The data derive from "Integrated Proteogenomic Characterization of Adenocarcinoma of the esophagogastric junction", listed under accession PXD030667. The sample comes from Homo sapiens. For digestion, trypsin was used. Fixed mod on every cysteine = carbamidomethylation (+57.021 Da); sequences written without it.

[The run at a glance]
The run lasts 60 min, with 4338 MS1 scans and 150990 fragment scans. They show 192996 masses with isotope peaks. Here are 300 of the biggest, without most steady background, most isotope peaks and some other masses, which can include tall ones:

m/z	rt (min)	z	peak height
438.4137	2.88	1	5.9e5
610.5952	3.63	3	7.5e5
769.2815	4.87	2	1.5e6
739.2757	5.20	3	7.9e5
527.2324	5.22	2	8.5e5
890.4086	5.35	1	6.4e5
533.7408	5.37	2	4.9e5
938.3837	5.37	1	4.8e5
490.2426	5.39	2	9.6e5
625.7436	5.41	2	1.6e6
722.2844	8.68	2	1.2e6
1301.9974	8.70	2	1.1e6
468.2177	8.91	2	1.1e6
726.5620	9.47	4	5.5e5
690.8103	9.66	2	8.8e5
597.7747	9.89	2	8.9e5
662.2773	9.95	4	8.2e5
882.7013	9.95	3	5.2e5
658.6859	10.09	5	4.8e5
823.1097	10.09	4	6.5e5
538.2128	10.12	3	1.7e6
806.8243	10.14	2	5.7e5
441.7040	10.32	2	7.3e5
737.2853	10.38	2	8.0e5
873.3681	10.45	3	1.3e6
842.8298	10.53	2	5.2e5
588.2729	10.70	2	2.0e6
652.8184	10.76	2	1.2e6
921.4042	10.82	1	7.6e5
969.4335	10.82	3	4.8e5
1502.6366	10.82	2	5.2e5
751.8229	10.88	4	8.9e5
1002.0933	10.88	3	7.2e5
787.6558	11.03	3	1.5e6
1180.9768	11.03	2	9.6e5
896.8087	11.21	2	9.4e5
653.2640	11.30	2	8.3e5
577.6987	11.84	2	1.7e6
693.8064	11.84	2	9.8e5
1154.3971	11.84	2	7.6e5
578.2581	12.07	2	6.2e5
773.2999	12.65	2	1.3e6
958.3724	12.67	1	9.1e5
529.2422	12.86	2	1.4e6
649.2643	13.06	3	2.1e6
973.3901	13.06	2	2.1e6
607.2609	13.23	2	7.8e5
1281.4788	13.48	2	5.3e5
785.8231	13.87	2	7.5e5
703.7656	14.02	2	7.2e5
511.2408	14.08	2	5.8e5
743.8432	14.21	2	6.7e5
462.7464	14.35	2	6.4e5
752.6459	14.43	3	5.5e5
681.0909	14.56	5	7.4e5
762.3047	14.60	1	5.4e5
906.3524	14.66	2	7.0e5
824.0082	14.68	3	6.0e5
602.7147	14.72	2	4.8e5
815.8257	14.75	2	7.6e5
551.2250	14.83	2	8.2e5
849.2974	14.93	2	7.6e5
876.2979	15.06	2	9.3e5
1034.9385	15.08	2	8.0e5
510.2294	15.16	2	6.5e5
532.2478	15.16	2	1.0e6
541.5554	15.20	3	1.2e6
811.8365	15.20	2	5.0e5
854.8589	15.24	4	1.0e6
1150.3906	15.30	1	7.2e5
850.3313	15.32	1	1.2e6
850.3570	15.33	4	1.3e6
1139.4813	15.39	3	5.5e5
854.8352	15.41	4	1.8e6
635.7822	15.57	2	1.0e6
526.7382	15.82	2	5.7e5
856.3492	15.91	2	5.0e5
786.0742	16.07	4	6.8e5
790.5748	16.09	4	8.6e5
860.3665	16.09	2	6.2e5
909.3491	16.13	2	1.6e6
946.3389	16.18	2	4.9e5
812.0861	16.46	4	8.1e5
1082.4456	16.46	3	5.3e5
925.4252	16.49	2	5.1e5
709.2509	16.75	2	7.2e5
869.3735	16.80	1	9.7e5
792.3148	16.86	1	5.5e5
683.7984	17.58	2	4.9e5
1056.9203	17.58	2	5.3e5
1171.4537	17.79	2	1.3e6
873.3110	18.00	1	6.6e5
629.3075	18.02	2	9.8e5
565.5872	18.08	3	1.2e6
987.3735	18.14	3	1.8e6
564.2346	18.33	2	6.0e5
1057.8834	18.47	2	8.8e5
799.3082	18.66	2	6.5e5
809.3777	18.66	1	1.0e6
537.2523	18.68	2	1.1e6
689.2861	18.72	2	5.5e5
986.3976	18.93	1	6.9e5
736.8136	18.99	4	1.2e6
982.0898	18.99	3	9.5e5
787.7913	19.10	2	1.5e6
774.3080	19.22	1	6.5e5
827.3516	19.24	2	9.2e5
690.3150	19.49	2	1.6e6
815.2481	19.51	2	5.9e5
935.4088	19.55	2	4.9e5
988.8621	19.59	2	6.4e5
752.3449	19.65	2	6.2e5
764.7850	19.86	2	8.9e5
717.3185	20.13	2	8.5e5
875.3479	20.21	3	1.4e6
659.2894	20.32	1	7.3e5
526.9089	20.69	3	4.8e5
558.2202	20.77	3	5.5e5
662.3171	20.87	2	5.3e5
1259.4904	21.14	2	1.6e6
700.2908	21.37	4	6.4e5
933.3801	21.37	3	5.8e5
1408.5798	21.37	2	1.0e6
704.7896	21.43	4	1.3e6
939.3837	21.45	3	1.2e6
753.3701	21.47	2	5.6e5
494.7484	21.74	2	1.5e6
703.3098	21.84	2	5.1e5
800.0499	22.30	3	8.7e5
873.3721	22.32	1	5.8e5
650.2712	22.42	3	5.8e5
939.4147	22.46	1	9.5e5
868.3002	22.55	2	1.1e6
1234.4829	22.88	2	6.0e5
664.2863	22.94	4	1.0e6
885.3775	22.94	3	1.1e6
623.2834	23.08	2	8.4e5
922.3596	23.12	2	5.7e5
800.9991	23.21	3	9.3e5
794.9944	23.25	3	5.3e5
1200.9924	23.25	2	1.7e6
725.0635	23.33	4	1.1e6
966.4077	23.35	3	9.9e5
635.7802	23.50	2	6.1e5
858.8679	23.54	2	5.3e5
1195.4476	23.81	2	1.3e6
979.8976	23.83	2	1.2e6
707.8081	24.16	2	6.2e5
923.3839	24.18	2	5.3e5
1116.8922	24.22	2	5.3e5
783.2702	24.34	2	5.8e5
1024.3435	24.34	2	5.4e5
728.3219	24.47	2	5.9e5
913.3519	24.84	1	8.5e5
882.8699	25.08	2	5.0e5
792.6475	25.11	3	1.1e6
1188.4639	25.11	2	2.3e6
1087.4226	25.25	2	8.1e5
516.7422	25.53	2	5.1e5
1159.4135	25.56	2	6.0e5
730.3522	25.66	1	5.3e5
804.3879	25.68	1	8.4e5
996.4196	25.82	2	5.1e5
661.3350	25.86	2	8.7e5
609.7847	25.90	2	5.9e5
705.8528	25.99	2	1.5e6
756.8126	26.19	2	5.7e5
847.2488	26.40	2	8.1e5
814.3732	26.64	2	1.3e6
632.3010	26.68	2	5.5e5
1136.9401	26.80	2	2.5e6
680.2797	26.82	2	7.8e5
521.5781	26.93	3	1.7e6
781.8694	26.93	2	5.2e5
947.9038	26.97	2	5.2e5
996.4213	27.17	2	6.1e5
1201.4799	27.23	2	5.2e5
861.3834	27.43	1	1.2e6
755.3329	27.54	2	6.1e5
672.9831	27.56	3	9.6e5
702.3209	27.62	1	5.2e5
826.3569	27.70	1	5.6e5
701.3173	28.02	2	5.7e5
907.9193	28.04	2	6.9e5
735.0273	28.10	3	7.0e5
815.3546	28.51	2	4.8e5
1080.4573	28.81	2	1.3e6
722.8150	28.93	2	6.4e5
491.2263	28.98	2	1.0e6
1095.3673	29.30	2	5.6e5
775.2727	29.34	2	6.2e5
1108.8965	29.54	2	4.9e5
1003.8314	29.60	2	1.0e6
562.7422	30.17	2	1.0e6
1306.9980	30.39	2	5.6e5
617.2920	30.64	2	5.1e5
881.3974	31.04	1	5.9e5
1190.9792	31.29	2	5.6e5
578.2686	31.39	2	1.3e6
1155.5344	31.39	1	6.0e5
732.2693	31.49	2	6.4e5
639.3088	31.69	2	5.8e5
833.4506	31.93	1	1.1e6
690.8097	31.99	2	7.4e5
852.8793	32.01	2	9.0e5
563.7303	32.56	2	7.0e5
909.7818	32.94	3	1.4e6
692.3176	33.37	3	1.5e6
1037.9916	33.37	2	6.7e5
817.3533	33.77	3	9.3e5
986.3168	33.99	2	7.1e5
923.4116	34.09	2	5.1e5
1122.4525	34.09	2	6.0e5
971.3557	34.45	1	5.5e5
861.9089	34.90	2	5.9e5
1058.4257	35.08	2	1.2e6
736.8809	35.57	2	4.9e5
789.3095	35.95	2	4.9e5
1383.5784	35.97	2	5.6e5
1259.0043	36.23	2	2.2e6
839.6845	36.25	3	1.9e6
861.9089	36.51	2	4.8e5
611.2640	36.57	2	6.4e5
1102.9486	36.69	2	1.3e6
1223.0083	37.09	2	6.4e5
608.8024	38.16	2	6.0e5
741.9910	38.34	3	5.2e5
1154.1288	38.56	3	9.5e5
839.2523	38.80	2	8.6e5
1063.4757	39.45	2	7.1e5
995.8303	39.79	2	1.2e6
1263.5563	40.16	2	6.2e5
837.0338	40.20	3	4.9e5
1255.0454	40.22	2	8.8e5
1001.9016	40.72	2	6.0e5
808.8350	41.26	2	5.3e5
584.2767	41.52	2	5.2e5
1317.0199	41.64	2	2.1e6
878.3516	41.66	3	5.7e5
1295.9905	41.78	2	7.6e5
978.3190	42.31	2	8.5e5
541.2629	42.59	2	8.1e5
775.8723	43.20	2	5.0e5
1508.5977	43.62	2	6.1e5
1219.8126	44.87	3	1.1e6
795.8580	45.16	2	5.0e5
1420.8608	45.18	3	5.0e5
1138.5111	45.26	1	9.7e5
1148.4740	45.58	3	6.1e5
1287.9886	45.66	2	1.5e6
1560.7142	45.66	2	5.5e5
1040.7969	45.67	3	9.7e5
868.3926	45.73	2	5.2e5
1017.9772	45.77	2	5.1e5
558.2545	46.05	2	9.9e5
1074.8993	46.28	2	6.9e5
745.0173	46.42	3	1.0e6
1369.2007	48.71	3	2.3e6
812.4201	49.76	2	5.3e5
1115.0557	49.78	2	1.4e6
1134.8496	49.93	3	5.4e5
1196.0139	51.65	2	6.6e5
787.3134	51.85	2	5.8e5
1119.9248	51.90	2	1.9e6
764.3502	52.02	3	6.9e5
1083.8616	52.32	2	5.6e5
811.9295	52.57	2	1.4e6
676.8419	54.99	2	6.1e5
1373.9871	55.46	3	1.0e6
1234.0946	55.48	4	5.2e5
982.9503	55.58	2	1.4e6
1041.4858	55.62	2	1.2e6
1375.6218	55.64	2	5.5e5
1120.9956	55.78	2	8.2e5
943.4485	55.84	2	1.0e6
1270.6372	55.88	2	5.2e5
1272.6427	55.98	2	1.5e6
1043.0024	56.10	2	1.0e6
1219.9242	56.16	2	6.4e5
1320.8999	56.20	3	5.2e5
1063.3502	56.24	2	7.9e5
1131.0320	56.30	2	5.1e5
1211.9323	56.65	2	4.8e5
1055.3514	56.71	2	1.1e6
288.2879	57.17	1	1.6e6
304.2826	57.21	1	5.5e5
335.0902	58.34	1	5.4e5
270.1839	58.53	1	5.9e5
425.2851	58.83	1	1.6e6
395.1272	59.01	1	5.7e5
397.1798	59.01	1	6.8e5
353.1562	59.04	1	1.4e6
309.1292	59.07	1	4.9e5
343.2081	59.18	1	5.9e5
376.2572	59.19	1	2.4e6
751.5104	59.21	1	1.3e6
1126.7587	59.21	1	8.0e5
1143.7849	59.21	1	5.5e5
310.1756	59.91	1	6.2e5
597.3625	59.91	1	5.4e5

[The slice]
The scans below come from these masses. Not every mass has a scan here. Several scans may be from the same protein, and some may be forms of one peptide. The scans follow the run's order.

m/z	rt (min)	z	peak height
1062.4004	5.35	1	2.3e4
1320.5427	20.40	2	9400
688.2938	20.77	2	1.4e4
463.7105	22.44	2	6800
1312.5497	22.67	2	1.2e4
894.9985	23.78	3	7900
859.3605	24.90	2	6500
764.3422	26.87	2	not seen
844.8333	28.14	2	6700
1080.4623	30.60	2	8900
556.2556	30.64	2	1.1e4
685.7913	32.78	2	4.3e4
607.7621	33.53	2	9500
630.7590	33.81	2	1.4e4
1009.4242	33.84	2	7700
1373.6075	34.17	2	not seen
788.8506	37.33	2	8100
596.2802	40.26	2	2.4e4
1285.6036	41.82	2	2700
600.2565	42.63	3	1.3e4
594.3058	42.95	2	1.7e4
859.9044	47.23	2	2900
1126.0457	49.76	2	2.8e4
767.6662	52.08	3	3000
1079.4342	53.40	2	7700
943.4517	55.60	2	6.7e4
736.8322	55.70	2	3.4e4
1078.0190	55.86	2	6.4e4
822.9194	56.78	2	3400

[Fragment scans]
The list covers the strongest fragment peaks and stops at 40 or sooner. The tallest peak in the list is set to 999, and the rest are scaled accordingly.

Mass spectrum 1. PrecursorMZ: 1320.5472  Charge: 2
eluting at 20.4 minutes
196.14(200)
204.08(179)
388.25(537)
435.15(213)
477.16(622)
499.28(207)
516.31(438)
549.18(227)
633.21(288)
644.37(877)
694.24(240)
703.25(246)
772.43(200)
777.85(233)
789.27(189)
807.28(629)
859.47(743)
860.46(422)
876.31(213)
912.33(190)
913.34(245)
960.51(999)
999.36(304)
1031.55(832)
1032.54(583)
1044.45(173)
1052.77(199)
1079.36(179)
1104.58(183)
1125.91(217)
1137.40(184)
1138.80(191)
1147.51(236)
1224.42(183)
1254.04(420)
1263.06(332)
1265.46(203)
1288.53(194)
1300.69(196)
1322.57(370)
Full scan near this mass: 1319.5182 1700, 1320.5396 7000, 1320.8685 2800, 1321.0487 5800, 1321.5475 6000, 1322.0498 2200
Ion assignments: 388.25 y3 | 516.31 y4 | 644.37 y5 | 772.43 y6 | 859.47 y7 | 960.51 y8 | 1031.55 y9 | 1300.69 y12 | 777.85 y14 2+ | 477.16 b4 | 912.33 b9 | 999.36 b10 | 499.28 y4-NH3 | 633.21 b6-H2O | 807.28 b8-H2O
Match: M(ox)AEESSSSSSSSS(ph)PTAATSQQQQLK - uncertain, 60%; else M(ox)AEESSSSSSSS(ph)SPTAATSQQQQLK - outside chance, 15%; else M(ox)AEESSSSSSS(ph)SSPTAATSQQQQLK - outside chance, 10%
Localization is not certain.
Protein: Cullin-4B (CUL4B, Q13620)

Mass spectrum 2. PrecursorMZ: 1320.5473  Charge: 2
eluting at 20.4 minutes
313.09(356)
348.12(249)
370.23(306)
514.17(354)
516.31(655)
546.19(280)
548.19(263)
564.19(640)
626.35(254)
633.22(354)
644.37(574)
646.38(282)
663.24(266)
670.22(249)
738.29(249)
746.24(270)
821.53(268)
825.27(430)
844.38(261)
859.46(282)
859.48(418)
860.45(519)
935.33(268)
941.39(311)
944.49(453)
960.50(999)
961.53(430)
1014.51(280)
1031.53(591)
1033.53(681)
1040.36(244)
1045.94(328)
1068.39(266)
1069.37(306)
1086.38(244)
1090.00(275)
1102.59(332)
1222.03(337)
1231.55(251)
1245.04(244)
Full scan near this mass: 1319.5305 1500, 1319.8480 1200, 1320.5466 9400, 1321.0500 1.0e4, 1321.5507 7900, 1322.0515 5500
Ion assignments: 516.31 y4 | 644.37 y5 | 859.46 y7 | 960.50 y8 | 1031.53 y9 | 1102.59 y10 | 348.12 b3 | 564.19 b5 | 825.27 b8 | 1086.38 b11 | 1014.51 y9-NH3 | 546.19 b5-H2O | 633.22 b6-H2O | 1068.39 b11-H2O
Match: M(ox)AEESSSSSSSSS(ph)PTAATSQQQQLK - uncertain, 55%; else M(ox)AEESSSSSSSS(ph)SPTAATSQQQQLK - outside chance, 15%
Localization is not certain.
Protein: Cullin-4B (CUL4B, Q13620), if the peptide is right

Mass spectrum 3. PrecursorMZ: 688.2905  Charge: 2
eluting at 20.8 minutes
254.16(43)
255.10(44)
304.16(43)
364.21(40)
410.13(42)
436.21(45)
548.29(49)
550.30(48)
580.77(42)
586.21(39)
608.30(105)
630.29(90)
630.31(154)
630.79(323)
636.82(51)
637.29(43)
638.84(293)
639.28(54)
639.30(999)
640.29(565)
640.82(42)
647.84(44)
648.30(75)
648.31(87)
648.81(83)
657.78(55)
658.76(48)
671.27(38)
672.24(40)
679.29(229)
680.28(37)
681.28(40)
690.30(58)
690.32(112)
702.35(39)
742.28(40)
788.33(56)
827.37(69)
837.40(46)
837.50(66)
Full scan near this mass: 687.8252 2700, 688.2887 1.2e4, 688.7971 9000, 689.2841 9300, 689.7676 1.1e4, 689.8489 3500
Ion assignments: 827.37 y7 | 254.16 b2 | 364.21 b3-H2O | 637.29 b6-H3PO4 | 436.21 b8-H3PO4 2+ | 639.30 prec-H3PO4 2+ | 679.29 prec-H2O 2+
Match: RPQS(ph)ADAYMTR - probable, 90%
Protein: WD repeat-containing protein 47 (WDR47, O94967)

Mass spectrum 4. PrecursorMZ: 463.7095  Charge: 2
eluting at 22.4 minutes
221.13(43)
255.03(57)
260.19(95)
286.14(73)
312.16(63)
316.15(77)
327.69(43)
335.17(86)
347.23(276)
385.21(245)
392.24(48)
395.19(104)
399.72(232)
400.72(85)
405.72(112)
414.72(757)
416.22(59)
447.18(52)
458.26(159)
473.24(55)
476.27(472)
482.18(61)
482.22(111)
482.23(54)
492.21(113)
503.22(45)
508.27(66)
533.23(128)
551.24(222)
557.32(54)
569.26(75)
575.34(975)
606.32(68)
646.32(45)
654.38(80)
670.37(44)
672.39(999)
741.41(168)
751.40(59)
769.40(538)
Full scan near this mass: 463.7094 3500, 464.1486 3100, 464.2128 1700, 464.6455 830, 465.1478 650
Ion assignments: 260.19 y2 | 347.23 y3 | 476.27 y4 | 575.34 y5 | 672.39 y6 | 255.03 b2 | 458.26 y4-H2O | 557.32 y5-H2O | 654.38 y6-H2O | 327.69 y6-H2O 2+ | 741.41 y7-H3PO4 | 482.22 b5-H3PO4 | 569.26 b6-H3PO4 | 414.72 prec-H3PO4 2+ | 316.15 int(VES)
Match: SS(ph)PVESLK - favoured, 80%; else S(ph)SPVESLK - outside chance, 20%
Localization is not certain.
Protein: Eukaryotic translation initiation factor 4E transporter (EIF4ENIF1, Q9NRA8)

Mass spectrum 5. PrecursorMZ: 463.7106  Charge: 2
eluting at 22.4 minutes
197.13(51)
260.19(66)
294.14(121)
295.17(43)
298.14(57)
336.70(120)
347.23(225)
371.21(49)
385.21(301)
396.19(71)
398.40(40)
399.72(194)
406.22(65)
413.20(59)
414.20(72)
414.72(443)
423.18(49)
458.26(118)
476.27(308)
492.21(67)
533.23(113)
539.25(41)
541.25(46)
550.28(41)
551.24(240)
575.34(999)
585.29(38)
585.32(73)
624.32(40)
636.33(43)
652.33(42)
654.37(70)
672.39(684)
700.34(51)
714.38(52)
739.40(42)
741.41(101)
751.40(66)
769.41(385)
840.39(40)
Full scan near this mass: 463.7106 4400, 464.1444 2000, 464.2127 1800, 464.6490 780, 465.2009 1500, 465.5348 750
Ion assignments: 260.19 y2 | 347.23 y3 | 476.27 y4 | 575.34 y5 | 672.39 y6 | 336.70 y6 2+ | 458.26 y4-H2O | 654.37 y6-H2O | 741.41 y7-H3PO4 | 371.21 y7-H3PO4 2+ | 414.72 prec-H3PO4 2+ | 197.13 int(PV) | 413.20 int(PVES)
Match: SS(ph)PVESLK - probable, 95%; else S(ph)SPVESLK - outside chance, 5%
Localization is not certain.
Protein: Eukaryotic translation initiation factor 4E transporter (EIF4ENIF1, Q9NRA8)

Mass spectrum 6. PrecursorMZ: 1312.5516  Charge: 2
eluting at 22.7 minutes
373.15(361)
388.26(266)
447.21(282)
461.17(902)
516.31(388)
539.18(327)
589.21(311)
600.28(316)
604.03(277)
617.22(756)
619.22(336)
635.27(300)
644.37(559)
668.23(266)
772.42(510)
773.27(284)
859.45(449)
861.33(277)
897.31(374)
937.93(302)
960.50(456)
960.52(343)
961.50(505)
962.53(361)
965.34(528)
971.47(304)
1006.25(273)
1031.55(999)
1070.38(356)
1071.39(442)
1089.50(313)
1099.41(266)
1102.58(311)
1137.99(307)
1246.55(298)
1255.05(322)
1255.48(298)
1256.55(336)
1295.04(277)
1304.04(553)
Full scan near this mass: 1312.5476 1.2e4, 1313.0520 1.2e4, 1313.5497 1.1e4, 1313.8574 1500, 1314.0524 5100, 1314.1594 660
Ion assignments: 388.26 y3 | 516.31 y4 | 644.37 y5 | 772.42 y6 | 859.45 y7 | 960.52 y8 | 1031.55 y9 | 1102.58 y10 | 461.17 b4 | 1070.38 b11 | 1137.99 y22-H2O 2+ | 617.22 b6-H2O | 965.34 b10-H2O | 1304.04 prec-NH3 2+ | 1071.39 b11 isotope
Match: MAEESSSSSSSSS(ph)PTAATSQQQQLK - uncertain, 45%; else MAEESSSSSSSS(ph)SPTAATSQQQQLK - outside chance, 15%; else MAEESS(ph)SSSSSSSPTAATSQQQQLK - outside chance, 5%
Localization is not certain.
Protein: Cullin-4B (CUL4B, Q13620), if the peptide is right

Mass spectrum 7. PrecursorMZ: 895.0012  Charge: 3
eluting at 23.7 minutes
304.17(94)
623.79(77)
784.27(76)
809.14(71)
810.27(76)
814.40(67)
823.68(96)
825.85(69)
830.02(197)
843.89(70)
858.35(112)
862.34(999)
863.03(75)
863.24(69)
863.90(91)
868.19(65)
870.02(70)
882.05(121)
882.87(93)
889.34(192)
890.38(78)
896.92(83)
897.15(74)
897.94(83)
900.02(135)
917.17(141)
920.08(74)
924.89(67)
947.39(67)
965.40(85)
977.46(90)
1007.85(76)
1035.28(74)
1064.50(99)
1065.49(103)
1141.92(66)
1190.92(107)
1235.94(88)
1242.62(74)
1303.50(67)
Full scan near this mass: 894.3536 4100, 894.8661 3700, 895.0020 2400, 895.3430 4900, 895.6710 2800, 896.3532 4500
Ion assignments: 977.46 y8 | 1064.50 y9 | 1035.28 b8 | 810.27 b13 2+ | 862.34 prec-H3PO4 3+ | 889.34 prec-NH3 3+
Match: RGS(ph)QS(ph)DEDSCSLHSQTLSEDER - uncertain, 40%; else RGSQS(ph)DEDSCS(ph)LHSQTLSEDER - outside chance, 5%
Localization is not certain.
Protein: BLOC-2 complex member HPS5 (HPS5, Q9UPZ3), if the peptide is right

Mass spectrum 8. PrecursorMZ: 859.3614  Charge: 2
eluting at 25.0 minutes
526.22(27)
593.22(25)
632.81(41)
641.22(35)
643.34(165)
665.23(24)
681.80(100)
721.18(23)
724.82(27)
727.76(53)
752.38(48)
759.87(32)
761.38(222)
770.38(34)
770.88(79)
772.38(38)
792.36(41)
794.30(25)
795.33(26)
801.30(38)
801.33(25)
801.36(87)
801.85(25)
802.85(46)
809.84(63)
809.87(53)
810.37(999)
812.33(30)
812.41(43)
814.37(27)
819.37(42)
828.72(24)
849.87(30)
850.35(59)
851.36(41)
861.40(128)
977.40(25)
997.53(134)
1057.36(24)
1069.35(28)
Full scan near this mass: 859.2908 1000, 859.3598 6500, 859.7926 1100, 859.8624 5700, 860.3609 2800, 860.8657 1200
Ion assignments: none made
Match: no confident match

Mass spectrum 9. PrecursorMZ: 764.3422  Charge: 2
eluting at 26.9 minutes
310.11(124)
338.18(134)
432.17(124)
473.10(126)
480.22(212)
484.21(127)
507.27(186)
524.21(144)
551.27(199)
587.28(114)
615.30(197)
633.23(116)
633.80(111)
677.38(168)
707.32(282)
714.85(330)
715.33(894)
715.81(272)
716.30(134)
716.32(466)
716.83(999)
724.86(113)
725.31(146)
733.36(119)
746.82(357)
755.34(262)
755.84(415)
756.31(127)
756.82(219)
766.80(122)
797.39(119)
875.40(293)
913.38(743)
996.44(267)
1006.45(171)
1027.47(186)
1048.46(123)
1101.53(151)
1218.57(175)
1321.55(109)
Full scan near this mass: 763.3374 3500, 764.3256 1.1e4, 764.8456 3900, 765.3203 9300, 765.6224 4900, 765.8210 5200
Ion assignments: 507.27 y5 | 677.38 y7 | 1048.46 y9 | 1218.57 y11 | 310.11 b3 | 480.22 b5 | 755.34 prec-H2O 2+ | 755.84 prec-NH3 2+
Match: GHDGLY(ph)QGLSTATK - probable, 90%
Protein: T-cell surface glycoprotein CD3 zeta chain (CD247, P20963)

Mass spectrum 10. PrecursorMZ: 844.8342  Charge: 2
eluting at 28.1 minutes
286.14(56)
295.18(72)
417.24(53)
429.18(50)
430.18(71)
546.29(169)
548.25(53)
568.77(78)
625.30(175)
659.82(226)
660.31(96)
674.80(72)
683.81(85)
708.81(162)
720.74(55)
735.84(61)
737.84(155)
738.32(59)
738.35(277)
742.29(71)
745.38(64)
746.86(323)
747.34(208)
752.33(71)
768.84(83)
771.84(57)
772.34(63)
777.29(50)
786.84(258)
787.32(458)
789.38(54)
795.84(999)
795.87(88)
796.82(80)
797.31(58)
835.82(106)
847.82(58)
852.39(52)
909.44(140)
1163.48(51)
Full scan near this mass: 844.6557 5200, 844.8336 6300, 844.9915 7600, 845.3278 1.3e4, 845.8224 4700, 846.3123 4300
Ion assignments: 417.24 y3 | 546.29 y4 | 909.44 y7 | 568.77 y10-H3PO4 2+ | 625.30 y11-H3PO4 2+ | 708.81 y12-H3PO4 2+ | 752.33 y13-H3PO4 2+ | 795.84 prec-H3PO4 2+ | 835.82 prec-H2O 2+
Match: SSS(ph)LGST(ph)PHEELER - uncertain, 55%; else SSS(ph)LGS(ph)TPHEELER - outside chance, 30%
Localization is not certain.
Protein: Eukaryotic translation initiation factor 4E transporter (EIF4ENIF1, Q9NRA8)

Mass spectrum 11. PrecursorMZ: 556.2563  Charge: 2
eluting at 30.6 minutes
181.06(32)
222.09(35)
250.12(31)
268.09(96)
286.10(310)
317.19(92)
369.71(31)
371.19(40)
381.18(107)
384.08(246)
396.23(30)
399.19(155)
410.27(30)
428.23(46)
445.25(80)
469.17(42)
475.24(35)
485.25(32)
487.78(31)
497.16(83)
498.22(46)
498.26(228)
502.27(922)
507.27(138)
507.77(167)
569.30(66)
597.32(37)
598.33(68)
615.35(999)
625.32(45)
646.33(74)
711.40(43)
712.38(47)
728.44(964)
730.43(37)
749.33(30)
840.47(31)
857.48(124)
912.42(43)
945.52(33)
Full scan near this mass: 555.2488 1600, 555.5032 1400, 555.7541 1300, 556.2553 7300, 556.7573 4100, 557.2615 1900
Ion assignments: 317.19 y3 | 445.25 y4 | 502.27 y5 | 615.35 y6 | 728.44 y7 | 857.48 y8 | 384.08 b3 | 497.16 b4 | 428.23 y4-NH3 | 485.25 y5-NH3 | 598.33 y6-NH3 | 711.40 y7-NH3 | 286.10 b3-H3PO4 | 399.19 b4-H3PO4 | 569.30 b6-H3PO4 | 469.17 a4 | 507.27 prec-H3PO4 2+ | 507.77 prec-H3PO4 2+ isotope
Match: S(ph)SELLGQAAR - uncertain, 55%; else SS(ph)ELLGQAAR - uncertain, 45%
Localization is not certain.
Protein: BLOC-1-related complex subunit 7 (BORCS7, Q96B45)

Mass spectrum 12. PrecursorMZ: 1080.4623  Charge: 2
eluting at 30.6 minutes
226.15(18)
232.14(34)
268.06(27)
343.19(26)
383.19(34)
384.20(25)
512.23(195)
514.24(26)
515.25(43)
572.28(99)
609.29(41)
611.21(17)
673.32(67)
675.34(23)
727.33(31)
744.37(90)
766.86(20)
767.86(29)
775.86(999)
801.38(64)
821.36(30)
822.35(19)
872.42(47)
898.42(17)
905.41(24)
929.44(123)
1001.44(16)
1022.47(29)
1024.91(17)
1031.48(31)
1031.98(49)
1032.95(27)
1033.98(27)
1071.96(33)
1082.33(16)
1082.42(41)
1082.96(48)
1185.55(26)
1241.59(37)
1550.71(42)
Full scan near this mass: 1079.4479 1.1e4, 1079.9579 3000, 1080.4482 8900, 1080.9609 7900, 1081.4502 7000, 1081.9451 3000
Ion assignments: 232.14 y2 | 515.25 y5 | 572.28 y6 | 673.32 y7 | 744.37 y8 | 872.42 y9 | 929.44 y10 | 1241.59 y14 | 727.33 y16 2+ | 1550.71 y17 | 775.86 y17 2+ | 766.86 y17-H2O 2+ | 383.19 b4-H3PO4 | 512.23 b5-H3PO4 | 609.29 b6-H3PO4 | 821.36 b8-H3PO4 | 1031.48 prec-H3PO4 2+ | 1071.96 prec-NH3 2+ | 1031.98 prec-H3PO4 2+ isotope
Match: AS(ph)LEEPPDGPSAGQATGPGEGR - secure, 99%
Protein: Phosphatidylserine synthase 2 (PTDSS2, Q9BVG9)

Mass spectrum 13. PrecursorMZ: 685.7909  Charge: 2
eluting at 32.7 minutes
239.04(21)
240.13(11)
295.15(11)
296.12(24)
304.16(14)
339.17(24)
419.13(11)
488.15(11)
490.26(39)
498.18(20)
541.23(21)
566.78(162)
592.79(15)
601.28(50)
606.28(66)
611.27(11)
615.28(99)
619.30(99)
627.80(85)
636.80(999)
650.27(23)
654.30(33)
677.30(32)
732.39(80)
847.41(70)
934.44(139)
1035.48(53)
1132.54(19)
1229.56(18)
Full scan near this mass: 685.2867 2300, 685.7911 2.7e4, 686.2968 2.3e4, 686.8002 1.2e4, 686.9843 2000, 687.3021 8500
Ion assignments: 304.16 y2 | 490.26 y4 | 619.30 y5 | 732.39 y6 | 847.41 y7 | 934.44 y8 | 1035.48 y9 | 1132.54 y10 | 566.78 y10 2+ | 650.27 y11 2+ | 239.04 b2 | 601.28 y5-H2O | 419.13 b4-H2O | 541.23 b6-H3PO4 | 654.30 b7-H3PO4 | 636.80 prec-H3PO4 2+
Match: AS(ph)PTSDIESVER - secure, 99%
Protein: DDB1- and CUL4-associated factor 5 (DCAF5, Q96JK2)

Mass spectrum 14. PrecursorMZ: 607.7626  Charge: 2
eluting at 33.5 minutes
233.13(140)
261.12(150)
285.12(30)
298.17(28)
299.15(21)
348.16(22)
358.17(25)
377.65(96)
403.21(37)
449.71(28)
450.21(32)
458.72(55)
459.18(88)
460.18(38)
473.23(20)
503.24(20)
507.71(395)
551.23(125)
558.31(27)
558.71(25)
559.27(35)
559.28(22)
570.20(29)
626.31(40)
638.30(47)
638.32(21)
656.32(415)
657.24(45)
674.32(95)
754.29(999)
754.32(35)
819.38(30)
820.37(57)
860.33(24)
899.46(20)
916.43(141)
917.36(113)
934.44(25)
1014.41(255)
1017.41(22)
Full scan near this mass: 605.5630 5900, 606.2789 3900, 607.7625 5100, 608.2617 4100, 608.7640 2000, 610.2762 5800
Ion assignments: 403.21 y3 | 570.20 y4 | 657.24 y5 | 754.29 y6 | 377.65 y6 2+ | 917.36 y7 | 459.18 y7 2+ | 1014.41 y8 | 507.71 y8 2+ | 551.23 y9 2+ | 298.17 b3 | 559.27 y5-H3PO4 | 656.32 y6-H3PO4 | 819.38 y7-H3PO4 | 916.43 y8-H3PO4 | 458.72 y8-H3PO4 2+ | 233.13 int(PY-CO) | 261.12 int(PY)
Match: LSPYPSS(ph)PMR - probable, 95%
Protein: WD repeat-containing protein 47 (WDR47, O94967)

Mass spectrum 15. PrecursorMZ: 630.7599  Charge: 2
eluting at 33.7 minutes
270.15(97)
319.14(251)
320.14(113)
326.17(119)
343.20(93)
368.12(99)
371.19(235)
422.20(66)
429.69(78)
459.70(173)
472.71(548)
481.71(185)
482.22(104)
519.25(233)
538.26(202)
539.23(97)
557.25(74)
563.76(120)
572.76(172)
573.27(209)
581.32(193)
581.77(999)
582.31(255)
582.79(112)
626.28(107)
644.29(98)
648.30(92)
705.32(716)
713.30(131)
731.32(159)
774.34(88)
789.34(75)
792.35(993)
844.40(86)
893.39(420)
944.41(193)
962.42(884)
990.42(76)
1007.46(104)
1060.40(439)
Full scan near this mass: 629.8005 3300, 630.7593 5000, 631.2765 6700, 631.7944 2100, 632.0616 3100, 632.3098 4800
Ion assignments: 319.14 y2 | 519.25 y4 | 648.30 y5 | 705.32 y6 | 792.35 y7 | 893.39 y8 | 1060.40 y9 | 368.12 b3 | 774.34 y7-H2O | 962.42 y9-H3PO4 | 481.71 y9-H3PO4 2+ | 538.26 y10-H3PO4 2+ | 270.15 b3-H3PO4 | 371.19 b4-H3PO4 | 644.29 b7-H3PO4 | 731.32 b8-H3PO4 | 844.40 b9-H3PO4 | 1007.46 b10-H3PO4 | 581.77 prec-H3PO4 2+
Match: SLS(ph)TSGESLYH - secure, 99%
Protein: DnaJ homolog subfamily C member 5 (DNAJC5, Q9H3Z4)

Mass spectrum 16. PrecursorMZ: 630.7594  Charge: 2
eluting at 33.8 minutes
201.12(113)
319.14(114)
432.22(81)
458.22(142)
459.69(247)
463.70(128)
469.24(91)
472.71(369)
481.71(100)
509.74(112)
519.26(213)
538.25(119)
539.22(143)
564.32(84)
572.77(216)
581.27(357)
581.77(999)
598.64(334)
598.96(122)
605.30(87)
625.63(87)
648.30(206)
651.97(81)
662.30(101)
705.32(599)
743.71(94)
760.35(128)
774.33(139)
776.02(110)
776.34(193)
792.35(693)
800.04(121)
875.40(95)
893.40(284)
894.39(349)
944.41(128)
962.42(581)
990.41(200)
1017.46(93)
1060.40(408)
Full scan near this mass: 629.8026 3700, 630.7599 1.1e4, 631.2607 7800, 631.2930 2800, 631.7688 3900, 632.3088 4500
Same precursor as scan 15 and at about the same time. Shared peaks include scan 15's y2, y4, y5, y6, y7, y8 and y9.
Ion assignments: 319.14 y2 | 432.22 y3 | 519.26 y4 | 648.30 y5 | 705.32 y6 | 792.35 y7 | 893.40 y8 | 1060.40 y9 | 201.12 b2 | 774.33 y7-H2O | 875.40 y8-H2O | 962.42 y9-H3PO4 | 481.71 y9-H3PO4 2+ | 538.25 y10-H3PO4 2+ | 458.22 b5-H3PO4 | 581.77 prec-H3PO4 2+
Match: SLS(ph)TSGESLYH - secure, 98%
Protein: DnaJ homolog subfamily C member 5 (DNAJC5, Q9H3Z4)

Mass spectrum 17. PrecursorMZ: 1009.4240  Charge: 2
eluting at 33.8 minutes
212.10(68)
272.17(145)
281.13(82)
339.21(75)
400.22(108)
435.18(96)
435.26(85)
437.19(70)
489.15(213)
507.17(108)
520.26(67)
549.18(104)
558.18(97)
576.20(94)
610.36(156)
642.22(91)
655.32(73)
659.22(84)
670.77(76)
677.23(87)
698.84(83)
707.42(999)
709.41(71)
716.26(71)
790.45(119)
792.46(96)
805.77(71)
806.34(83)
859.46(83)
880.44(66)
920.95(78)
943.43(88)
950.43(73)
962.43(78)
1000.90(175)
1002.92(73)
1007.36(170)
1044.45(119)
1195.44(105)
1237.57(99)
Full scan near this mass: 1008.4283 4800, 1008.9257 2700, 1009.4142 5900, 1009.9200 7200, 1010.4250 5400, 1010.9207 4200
Ion assignments: 272.17 y2 | 400.22 y3 | 610.36 y5 | 707.42 y6 | 507.17 b4 | 790.45 y7-H3PO4 | 489.15 b4-H2O | 576.20 b5-H2O | 677.23 b6-H2O | 1000.90 prec-NH3 2+
Match: EDFDSTSSSSST(ph)PPLQPR - uncertain, 45%; else EDFDSTSS(ph)SSSTPPLQPR - outside chance, 10%; else EDFDSTSSSS(ph)STPPLQPR - outside chance, 10%; else EDFDSTSSS(ph)SSTPPLQPR - outside chance, 10%
Localization is not certain.
Protein: Cullin-4B (CUL4B, Q13620), if the peptide is right

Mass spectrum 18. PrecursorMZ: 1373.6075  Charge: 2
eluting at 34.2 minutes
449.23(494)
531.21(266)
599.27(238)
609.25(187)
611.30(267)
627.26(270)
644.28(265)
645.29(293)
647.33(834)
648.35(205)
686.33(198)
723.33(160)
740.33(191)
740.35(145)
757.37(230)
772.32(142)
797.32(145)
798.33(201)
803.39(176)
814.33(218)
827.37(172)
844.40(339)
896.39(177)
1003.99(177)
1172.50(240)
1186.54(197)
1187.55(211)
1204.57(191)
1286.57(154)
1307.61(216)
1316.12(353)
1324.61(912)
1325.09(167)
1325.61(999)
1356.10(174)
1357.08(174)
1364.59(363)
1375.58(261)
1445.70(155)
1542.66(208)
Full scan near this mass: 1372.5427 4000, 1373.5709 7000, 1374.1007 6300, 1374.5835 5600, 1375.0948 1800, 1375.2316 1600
Ion assignments: 449.23 y4 | 647.33 y6 | 814.33 y7 | 1172.50 y10 | 1542.66 y14 | 531.21 b5 | 644.28 b6 | 757.37 b7 | 844.40 b8 | 1204.57 b12 | 797.32 y7-NH3 | 803.39 y8-H3PO4 | 627.26 b6-NH3 | 740.35 b7-NH3 | 827.37 b8-NH3 | 1186.54 b12-H2O | 1187.55 b12-NH3 | 1324.61 prec-H3PO4 2+ | 1364.59 prec-H2O 2+
Match: ASEENLLSSSSVPSADRDSS(ph)PTTNSK - favoured, 80%; else ASEENLLSSSSVPSADRDS(ph)SPTTNSK - outside chance, 10%
Localization is not certain.
Protein: Eukaryotic translation initiation factor 4E transporter (EIF4ENIF1, Q9NRA8)

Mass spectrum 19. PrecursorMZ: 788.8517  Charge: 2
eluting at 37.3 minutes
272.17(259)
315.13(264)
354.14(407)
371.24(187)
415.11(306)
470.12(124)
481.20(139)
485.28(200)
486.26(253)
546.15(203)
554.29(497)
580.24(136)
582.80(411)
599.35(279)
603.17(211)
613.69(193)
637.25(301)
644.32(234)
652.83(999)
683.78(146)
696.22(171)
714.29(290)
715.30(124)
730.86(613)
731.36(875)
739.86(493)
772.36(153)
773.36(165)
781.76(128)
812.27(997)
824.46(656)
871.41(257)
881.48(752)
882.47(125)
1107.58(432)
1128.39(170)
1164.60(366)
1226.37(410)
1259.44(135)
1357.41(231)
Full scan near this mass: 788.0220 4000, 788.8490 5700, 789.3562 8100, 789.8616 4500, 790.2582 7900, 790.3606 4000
Ion assignments: 272.17 y2 | 371.24 y3 | 486.26 y4 | 599.35 y5 | 824.46 y7 | 881.48 y8 | 1107.58 y10 | 554.29 y10 2+ | 1164.60 y11 | 582.80 y11 2+ | 470.12 b5 | 696.22 b7 | 652.83 y13-H2O 2+ | 315.13 b4-H3PO4 | 739.86 prec-H3PO4 2+
Match: SS(ph)SAGPEGPQLDVPR - uncertain, 40%; else SSS(ph)AGPEGPQLDVPR - uncertain, 40%; else S(ph)SSAGPEGPQLDVPR - outside chance, 15%
Localization is not certain.
Protein: Protein CBFA2T3 (CBFA2T3, O75081)

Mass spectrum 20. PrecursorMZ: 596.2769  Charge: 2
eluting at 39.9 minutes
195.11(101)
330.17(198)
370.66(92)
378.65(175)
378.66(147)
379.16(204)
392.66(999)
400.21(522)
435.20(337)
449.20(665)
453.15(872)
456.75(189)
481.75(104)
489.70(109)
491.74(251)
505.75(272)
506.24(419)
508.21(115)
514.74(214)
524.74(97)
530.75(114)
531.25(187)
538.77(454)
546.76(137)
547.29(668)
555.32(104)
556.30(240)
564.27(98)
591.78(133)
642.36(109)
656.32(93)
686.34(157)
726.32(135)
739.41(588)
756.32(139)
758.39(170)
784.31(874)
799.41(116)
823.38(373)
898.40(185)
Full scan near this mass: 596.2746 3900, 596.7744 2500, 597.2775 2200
Ion assignments: 642.36 y5 | 739.41 y6 | 538.77 y8 2+ | 453.15 b3 | 784.31 b6 | 392.66 b6 2+ | 449.20 b7 2+ | 505.75 b8 2+ | 686.34 b6-H3PO4 | 799.41 b7-H3PO4 | 400.21 b7-H3PO4 2+ | 456.75 b8-H3PO4 2+ | 756.32 a6 | 547.29 prec-H3PO4 2+ | 195.11 int(PP)
Match: DRT(ph)PPHLLY - secure, 99%
Protein: Putative RNA-binding protein 15B (RBM15B, Q8NDT2)

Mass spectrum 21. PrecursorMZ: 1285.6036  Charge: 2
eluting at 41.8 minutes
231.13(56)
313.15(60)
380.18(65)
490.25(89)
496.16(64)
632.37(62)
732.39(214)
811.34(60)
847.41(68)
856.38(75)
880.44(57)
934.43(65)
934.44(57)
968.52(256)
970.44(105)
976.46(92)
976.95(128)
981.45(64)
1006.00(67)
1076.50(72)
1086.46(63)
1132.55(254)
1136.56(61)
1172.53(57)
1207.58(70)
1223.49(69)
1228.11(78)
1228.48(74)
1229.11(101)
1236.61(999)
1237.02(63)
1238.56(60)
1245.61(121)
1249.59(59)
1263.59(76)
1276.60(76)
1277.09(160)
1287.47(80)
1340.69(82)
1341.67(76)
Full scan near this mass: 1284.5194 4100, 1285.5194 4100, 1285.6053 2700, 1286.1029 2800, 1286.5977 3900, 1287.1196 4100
Relative to scan 13, this peptide measures about 1199.63 Da heavier. Recurring here: that scan's y7, y8 and y10.
Ion assignments: 847.41 y7 | 934.44 y8 | 1132.55 y10 | 490.25 b5 | 976.46 b18 2+ | 1340.69 b13-H3PO4 | 1236.61 prec-H3PO4 2+ | 1276.60 prec-H2O 2+ | 1277.09 prec-NH3 2+ | 313.15 int(QPS) | 976.95 b18 2+ isotope
Match: STSTLEIQPSRAS(ph)PTSDIESVER - favoured, 75%; else STSTLEIQPS(ph)RASPTSDIESVER - outside chance, 10%
Localization is not certain.
Protein: DDB1- and CUL4-associated factor 5 (DCAF5, Q96JK2)

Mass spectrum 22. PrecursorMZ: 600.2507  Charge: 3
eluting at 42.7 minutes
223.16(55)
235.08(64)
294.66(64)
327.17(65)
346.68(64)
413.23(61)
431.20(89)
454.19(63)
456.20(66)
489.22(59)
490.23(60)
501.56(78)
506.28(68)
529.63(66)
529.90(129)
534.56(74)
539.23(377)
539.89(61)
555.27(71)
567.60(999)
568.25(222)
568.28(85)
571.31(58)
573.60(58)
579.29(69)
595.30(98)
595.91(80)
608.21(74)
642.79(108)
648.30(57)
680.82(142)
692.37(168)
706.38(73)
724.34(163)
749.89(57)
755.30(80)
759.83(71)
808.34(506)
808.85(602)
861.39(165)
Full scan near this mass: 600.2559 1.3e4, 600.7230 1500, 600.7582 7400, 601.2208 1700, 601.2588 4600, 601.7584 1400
Ion assignments: 595.30 y4 | 724.34 y5 | 861.39 y6 | 431.20 y6 2+ | 759.83 y11 2+ | 489.22 b8-H3PO4 2+ | 567.60 prec-H3PO4 3+
Match: LS(ph)CNHVFHEFCIR - probable, 90%
Protein: E3 ubiquitin ligase RNF121 (RNF121, Q9H920) (or a close relative)

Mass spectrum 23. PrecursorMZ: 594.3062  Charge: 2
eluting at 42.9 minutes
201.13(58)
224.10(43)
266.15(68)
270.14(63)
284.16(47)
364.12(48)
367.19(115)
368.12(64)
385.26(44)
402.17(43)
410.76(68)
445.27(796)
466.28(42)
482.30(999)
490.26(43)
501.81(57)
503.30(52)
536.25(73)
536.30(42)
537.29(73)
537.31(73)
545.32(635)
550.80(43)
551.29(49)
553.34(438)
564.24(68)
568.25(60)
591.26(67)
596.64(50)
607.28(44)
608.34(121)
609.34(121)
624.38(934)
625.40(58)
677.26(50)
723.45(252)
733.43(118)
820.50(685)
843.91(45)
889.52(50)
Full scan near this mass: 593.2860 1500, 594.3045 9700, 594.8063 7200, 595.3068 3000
Ion assignments: 385.26 y3 | 482.30 y4 | 553.34 y5 | 624.38 y6 | 723.45 y7 | 820.50 y8 | 410.76 y8 2+ | 550.80 y10 2+ | 368.12 b3 | 564.24 b5 | 889.52 y9-H3PO4 | 445.27 y9-H3PO4 2+ | 501.81 y10-H3PO4 2+ | 270.14 b3-H3PO4 | 367.19 b4-H3PO4 | 537.31 b6-H3PO4 | 608.34 b7-H3PO4 | 536.25 a5 | 545.32 prec-H3PO4 2+ | 266.15 int(APP)
Match: SLS(ph)PVAAPPLR - secure, 99%
Protein: Putative RNA-binding protein 15B (RBM15B, Q8NDT2)

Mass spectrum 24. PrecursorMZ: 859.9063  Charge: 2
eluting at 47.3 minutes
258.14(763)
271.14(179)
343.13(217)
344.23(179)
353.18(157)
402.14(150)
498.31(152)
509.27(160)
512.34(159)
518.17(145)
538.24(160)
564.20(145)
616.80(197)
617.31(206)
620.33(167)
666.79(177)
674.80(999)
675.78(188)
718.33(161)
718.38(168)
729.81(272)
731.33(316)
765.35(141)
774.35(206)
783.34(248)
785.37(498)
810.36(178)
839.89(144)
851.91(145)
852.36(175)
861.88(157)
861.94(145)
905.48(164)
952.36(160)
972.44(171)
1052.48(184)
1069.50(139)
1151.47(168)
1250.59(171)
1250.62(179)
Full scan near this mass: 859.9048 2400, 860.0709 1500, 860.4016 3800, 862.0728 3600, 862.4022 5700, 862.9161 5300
Ion assignments: 785.37 y6 | 674.80 y11 2+ | 731.33 y12 2+ | 258.14 b3 | 1250.59 y11-H3PO4 | 718.33 b7-H2O
Match: SGIIPTS(ph)PTPYTYNK - uncertain, 40%; else SGIIPT(ph)SPTPYTYNK - outside chance, 15%
Localization is not certain.
Protein: MAP kinase-activated protein kinase 5 (MAPKAPK5, Q8IW41), if the peptide is right

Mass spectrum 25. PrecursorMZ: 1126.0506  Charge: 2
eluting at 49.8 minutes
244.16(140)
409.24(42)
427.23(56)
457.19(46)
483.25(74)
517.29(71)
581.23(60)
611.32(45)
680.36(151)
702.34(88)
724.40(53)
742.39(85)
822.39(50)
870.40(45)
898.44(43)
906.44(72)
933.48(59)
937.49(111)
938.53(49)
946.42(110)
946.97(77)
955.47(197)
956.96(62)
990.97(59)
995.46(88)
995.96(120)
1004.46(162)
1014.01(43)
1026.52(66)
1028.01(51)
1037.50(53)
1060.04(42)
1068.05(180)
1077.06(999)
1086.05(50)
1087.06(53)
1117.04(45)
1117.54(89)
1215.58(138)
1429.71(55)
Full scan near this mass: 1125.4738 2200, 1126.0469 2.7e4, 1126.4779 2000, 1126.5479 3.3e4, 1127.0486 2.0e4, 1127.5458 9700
Ion assignments: 680.36 y6 | 1215.58 b10 | 1117.04 prec-H2O 2+ | 1117.54 prec-NH3 2+
Match: M(ox)AQRLGEWARGPSDATGLYR - uncertain, 60%
Protein: Isoform 3 of Actin-associated protein FAM107A (FAM107A, O95990-3), if the peptide is right

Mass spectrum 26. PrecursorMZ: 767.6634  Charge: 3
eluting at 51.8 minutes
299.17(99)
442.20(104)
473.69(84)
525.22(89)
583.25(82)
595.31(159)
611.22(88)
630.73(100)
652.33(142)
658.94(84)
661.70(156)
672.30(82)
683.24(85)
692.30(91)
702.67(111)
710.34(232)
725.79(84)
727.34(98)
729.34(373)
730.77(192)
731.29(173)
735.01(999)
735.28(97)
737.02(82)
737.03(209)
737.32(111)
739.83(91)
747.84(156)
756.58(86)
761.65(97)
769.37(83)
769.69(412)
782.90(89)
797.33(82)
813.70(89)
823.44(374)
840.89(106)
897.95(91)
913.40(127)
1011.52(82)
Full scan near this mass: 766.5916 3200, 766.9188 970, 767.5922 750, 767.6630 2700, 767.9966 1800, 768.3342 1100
Ion assignments: 595.31 y5 | 710.34 y6 | 823.44 y7 | 683.24 b11 2+ | 473.69 b8-H3PO4 2+ | 630.73 b10-H2O 2+ | 730.77 b12-H2O 2+ | 731.29 b12-NH3 2+ | 735.01 prec-H3PO4 3+ | 761.65 prec-H2O 3+
Match: RSSIS(ph)S(ph)HESFSILDSGIYR - outside chance, 20%; else RSS(ph)ISS(ph)HESFSILDSGIYR - outside chance, 10%; else RS(ph)SISS(ph)HESFSILDSGIYR - outside chance, 10%; else RSS(ph)IS(ph)SHESFSILDSGIYR - outside chance, 10%
Localization is not certain.
Protein: BLOC-2 complex member HPS5 (HPS5, Q9UPZ3), if the peptide is right

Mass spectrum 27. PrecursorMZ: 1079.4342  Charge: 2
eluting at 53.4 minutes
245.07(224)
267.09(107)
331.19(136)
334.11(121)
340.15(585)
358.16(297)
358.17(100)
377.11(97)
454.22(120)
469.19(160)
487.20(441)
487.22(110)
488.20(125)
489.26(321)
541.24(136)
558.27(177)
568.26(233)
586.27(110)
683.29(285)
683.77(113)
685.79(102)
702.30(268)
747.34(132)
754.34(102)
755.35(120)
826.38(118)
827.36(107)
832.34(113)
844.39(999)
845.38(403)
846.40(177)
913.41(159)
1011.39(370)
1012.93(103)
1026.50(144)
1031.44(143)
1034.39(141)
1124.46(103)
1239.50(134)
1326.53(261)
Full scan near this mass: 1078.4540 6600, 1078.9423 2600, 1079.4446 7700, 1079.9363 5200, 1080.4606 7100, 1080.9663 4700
Ion assignments: 489.26 y3 | 747.34 y5 | 844.39 y6 | 1011.39 y7 | 1124.46 y8 | 1239.50 y9 | 1326.53 y10 | 358.16 b3 | 487.20 b4 | 586.27 b5 | 832.34 b7 | 1034.39 b9 | 826.38 y6-H2O | 827.36 y6-NH3 | 913.41 y7-H3PO4 | 1026.50 y8-H3PO4 | 340.15 b3-H2O | 469.19 b4-H2O | 568.26 b5-H2O | 683.29 b6-H2O | 558.27 a5 | 245.07 int(DE) | 334.11 int(DMS)
Match: ELDEVDMSDLS(ph)PEEQWR - secure, 99%
Protein: E3 ubiquitin ligase RNF121 (RNF121, Q9H920)

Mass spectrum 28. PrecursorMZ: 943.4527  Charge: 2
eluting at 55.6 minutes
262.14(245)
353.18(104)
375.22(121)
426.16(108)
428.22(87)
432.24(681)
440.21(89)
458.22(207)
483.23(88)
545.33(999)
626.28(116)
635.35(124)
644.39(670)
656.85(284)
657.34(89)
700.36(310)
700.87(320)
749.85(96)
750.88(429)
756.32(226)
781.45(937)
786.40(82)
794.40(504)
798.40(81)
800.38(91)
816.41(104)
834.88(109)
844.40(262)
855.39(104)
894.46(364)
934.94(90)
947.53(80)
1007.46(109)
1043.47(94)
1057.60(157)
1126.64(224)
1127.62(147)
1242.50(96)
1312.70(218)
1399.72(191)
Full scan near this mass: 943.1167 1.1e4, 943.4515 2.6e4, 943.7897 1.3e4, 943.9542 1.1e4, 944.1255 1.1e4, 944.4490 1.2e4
Ion assignments: 262.14 y2 | 375.22 y3 | 432.24 y4 | 545.33 y5 | 644.39 y6 | 781.45 y7 | 1057.60 y9 | 1242.50 b11 | 1312.70 y12-H3PO4 | 656.85 y12-H3PO4 2+ | 1399.72 y13-H3PO4 | 700.36 y13-H3PO4 2+ | 750.88 y14-H3PO4 2+ | 794.40 y15-H3PO4 2+ | 834.88 y15-NH3 2+ | 458.22 b5-H2O | 844.40 b9-H3PO4 | 1007.46 b10-H3PO4 | 894.46 prec-H3PO4 2+ | 934.94 prec-NH3 2+ | 700.87 y13-H3PO4 2+ isotope
Match: SLSTSGES(ph)LYHVLGLDK - secure, 98%
Protein: DnaJ homolog subfamily C member 5 (DNAJC5, Q9H3Z4)

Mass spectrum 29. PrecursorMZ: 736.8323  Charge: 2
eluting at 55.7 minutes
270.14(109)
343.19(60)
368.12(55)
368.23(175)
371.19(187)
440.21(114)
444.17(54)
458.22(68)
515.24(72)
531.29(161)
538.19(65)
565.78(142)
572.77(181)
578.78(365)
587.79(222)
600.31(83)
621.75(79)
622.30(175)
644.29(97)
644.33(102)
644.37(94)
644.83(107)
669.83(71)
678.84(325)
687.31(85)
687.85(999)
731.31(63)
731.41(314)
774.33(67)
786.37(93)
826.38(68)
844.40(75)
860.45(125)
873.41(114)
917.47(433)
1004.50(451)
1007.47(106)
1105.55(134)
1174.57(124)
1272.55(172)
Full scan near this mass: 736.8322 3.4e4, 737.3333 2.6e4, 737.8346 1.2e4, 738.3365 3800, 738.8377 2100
Against scan 15, this peptide measures about 212.14 Da heavier. Recurring here: that scan's b3. Moved by the same mass: that scan's y2 to 531.29 (y4 here), y4 to 731.41 (y6 here), y5 to 860.45 (y7 here), y6 to 917.47 (y8 here), y7 to 1004.50 (y9 here).
Ion assignments: 368.23 y3 | 531.29 y4 | 644.37 y5 | 731.41 y6 | 860.45 y7 | 917.47 y8 | 1004.50 y9 | 1105.55 y10 | 1272.55 y11 | 368.12 b3 | 621.75 b11 2+ | 1174.57 y11-H3PO4 | 587.79 y11-H3PO4 2+ | 644.33 y12-H3PO4 2+ | 270.14 b3-H3PO4 | 371.19 b4-H3PO4 | 458.22 b5-H3PO4 | 538.19 b5-H2O | 515.24 b6-H3PO4 | 644.29 b7-H3PO4 | 731.31 b8-H3PO4 | 844.40 b9-H3PO4 | 1007.47 b10-H3PO4 | 572.77 b11-H3PO4 2+ | 622.30 b12-H3PO4 2+ | 687.85 prec-H3PO4 2+ | 644.83 y12-H3PO4 2+ isotope
Match: SLS(ph)TSGESLYHVL - secure, 99%
Protein: DnaJ homolog subfamily C member 5 (DNAJC5, Q9H3Z4)

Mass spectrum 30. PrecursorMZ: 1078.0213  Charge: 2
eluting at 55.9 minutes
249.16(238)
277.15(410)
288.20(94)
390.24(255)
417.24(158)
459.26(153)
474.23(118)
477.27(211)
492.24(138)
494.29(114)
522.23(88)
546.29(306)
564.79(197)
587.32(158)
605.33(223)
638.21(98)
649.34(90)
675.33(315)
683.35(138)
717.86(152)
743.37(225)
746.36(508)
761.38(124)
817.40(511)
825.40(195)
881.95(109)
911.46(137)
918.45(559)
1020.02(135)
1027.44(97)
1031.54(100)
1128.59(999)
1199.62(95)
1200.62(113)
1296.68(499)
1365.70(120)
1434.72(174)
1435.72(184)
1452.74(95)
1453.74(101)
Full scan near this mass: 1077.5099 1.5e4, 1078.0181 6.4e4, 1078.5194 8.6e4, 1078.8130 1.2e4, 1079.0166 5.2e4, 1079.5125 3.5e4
Ion assignments: 288.20 y2 | 417.24 y3 | 546.29 y4 | 675.33 y5 | 746.36 y6 | 817.40 y7 | 918.45 y8 | 1031.54 y9 | 1128.59 y10 | 564.79 y10 2+ | 1199.62 y11 | 1296.68 y12 | 277.15 b2 | 390.24 b3 | 477.27 b4 | 605.33 b5 | 1027.44 b9 | 1365.70 y13-H3PO4 | 683.35 y13-H3PO4 2+ | 1452.74 y14-H3PO4 | 459.26 b4-H2O | 587.32 b5-H2O | 761.38 b7-H3PO4 | 249.16 a2 | 1200.62 y11 isotope | 1453.74 y14-H3PO4 isotope
Match: YLLSQSS(ph)PAPLTAAEEELR - secure, 98%
Protein: Twinfilin-1 (TWF1, Q12792)

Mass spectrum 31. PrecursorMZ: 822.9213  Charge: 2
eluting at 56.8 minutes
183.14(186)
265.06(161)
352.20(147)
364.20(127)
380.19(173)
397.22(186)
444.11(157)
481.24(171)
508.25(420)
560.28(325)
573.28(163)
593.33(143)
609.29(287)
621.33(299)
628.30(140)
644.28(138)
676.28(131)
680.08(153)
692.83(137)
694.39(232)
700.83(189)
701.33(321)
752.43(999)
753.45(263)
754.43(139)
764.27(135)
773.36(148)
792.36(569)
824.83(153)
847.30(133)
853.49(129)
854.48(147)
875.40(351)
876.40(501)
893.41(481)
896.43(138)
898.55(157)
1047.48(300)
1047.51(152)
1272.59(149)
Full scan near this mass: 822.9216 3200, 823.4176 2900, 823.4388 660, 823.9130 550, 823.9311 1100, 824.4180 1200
Ion assignments: 752.43 y7 | 853.49 y8 | 792.36 b7 | 893.41 b8 | 1047.48 b10 | 1272.59 b12 | 694.39 b7-H3PO4 | 875.40 b8-H2O | 183.14 a2 | 380.19 int(PGPQ) | 508.25 int(PGPQQ) | 621.33 int(PGPQQL)
Match: IPS(ph)PIGFTPGPQQLL - uncertain, 60%
Protein: Eukaryotic translation initiation factor 4E transporter (EIF4ENIF1, Q9NRA8), if the peptide is right

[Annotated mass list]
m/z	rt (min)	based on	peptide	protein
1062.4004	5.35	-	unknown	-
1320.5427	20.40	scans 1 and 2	M(ox)AEESSSSSSSSS(ph)PTAATSQQQQLK (site uncertain)	CUL4B
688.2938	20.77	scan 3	RPQS(ph)ADAYMTR	WDR47
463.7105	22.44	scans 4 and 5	SS(ph)PVESLK (site uncertain)	EIF4ENIF1
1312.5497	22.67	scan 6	MAEESSSSSSSSS(ph)PTAATSQQQQLK (only a guess)	CUL4B, if the peptide is right
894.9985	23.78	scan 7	RGS(ph)QS(ph)DEDSCSLHSQTLSEDER (only a guess)	HPS5, if the peptide is right
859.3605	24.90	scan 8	unknown	-
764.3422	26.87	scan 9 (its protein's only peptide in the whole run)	GHDGLY(ph)QGLSTATK	CD247 (rests on one peptide)
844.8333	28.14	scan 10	SSS(ph)LGST(ph)PHEELER (site uncertain)	EIF4ENIF1
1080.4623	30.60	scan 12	AS(ph)LEEPPDGPSAGQATGPGEGR	PTDSS2
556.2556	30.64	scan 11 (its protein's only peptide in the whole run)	S(ph)SELLGQAAR (site uncertain)	BORCS7 (rests on one peptide)
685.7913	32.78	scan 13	AS(ph)PTSDIESVER	DCAF5
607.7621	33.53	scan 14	LSPYPSS(ph)PMR	WDR47
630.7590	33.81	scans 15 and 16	SLS(ph)TSGESLYH	DNAJC5
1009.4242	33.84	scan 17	EDFDSTSSSSST(ph)PPLQPR (only a guess)	CUL4B, if the peptide is right
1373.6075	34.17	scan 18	ASEENLLSSSSVPSADRDSS(ph)PTTNSK (site uncertain)	EIF4ENIF1
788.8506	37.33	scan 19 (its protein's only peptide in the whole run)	SS(ph)SAGPEGPQLDVPR (site uncertain)	CBFA2T3 (rests on one peptide)
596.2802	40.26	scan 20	DRT(ph)PPHLLY	RBM15B
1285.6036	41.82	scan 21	STSTLEIQPSRAS(ph)PTSDIESVER (site uncertain)	DCAF5
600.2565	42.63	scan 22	LS(ph)CNHVFHEFCIR	RNF121 (or a close relative)
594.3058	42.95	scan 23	SLS(ph)PVAAPPLR	RBM15B
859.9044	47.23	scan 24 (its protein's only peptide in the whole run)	SGIIPTS(ph)PTPYTYNK (only a guess)	MAPKAPK5, if the peptide is right (rests on one peptide)
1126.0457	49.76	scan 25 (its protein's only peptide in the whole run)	M(ox)AQRLGEWARGPSDATGLYR (uncertain)	FAM107A, if the peptide is right (rests on one peptide)
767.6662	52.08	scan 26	RSSIS(ph)S(ph)HESFSILDSGIYR (only a guess)	HPS5, if the peptide is right
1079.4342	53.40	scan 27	ELDEVDMSDLS(ph)PEEQWR	RNF121
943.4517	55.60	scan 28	SLSTSGES(ph)LYHVLGLDK	DNAJC5
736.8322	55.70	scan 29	SLS(ph)TSGESLYHVL	DNAJC5
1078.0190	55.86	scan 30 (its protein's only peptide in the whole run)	YLLSQSS(ph)PAPLTAAEEELR	TWF1 (rests on one peptide)
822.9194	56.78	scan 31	IPS(ph)PIGFTPGPQQLL (uncertain)	EIF4ENIF1, if the peptide is right

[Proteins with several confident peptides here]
- Scans 3 and 14: 2 peptides of WD repeat-containing protein 47 (WDR47, O94967). These scans cover residues 291-311 of its 919 residues.
- Scans 4, 5, 10 and 18: 3 peptides of Eukaryotic translation initiation factor 4E transporter (EIF4ENIF1, Q9NRA8). These scans cover residues 77-84, 351-364 and 733-758 of its 985 residues. Scan 31 may belong here too.
- Scans 13 and 21: 2 peptides of DDB1- and CUL4-associated factor 5 (DCAF5, Q96JK2). These scans cover residues 636-658 of its 942 residues.
- Scans 15, 16, 28 and 29: 3 peptides of DnaJ homolog subfamily C member 5 (DNAJC5, Q9H3Z4). These scans cover residues 8-24 of its 198 residues.
- Scans 20 and 23: 2 peptides of Putative RNA-binding protein 15B (RBM15B, Q8NDT2). These scans cover residues 265-275 and 530-538 of its 890 residues.
- Scans 22 and 27: 2 peptides of E3 ubiquitin ligase RNF121 (RNF121, Q9H920). These scans cover residues 18-34 and 249-261 of its 327 residues. 1 of the peptides could also come from a close relative.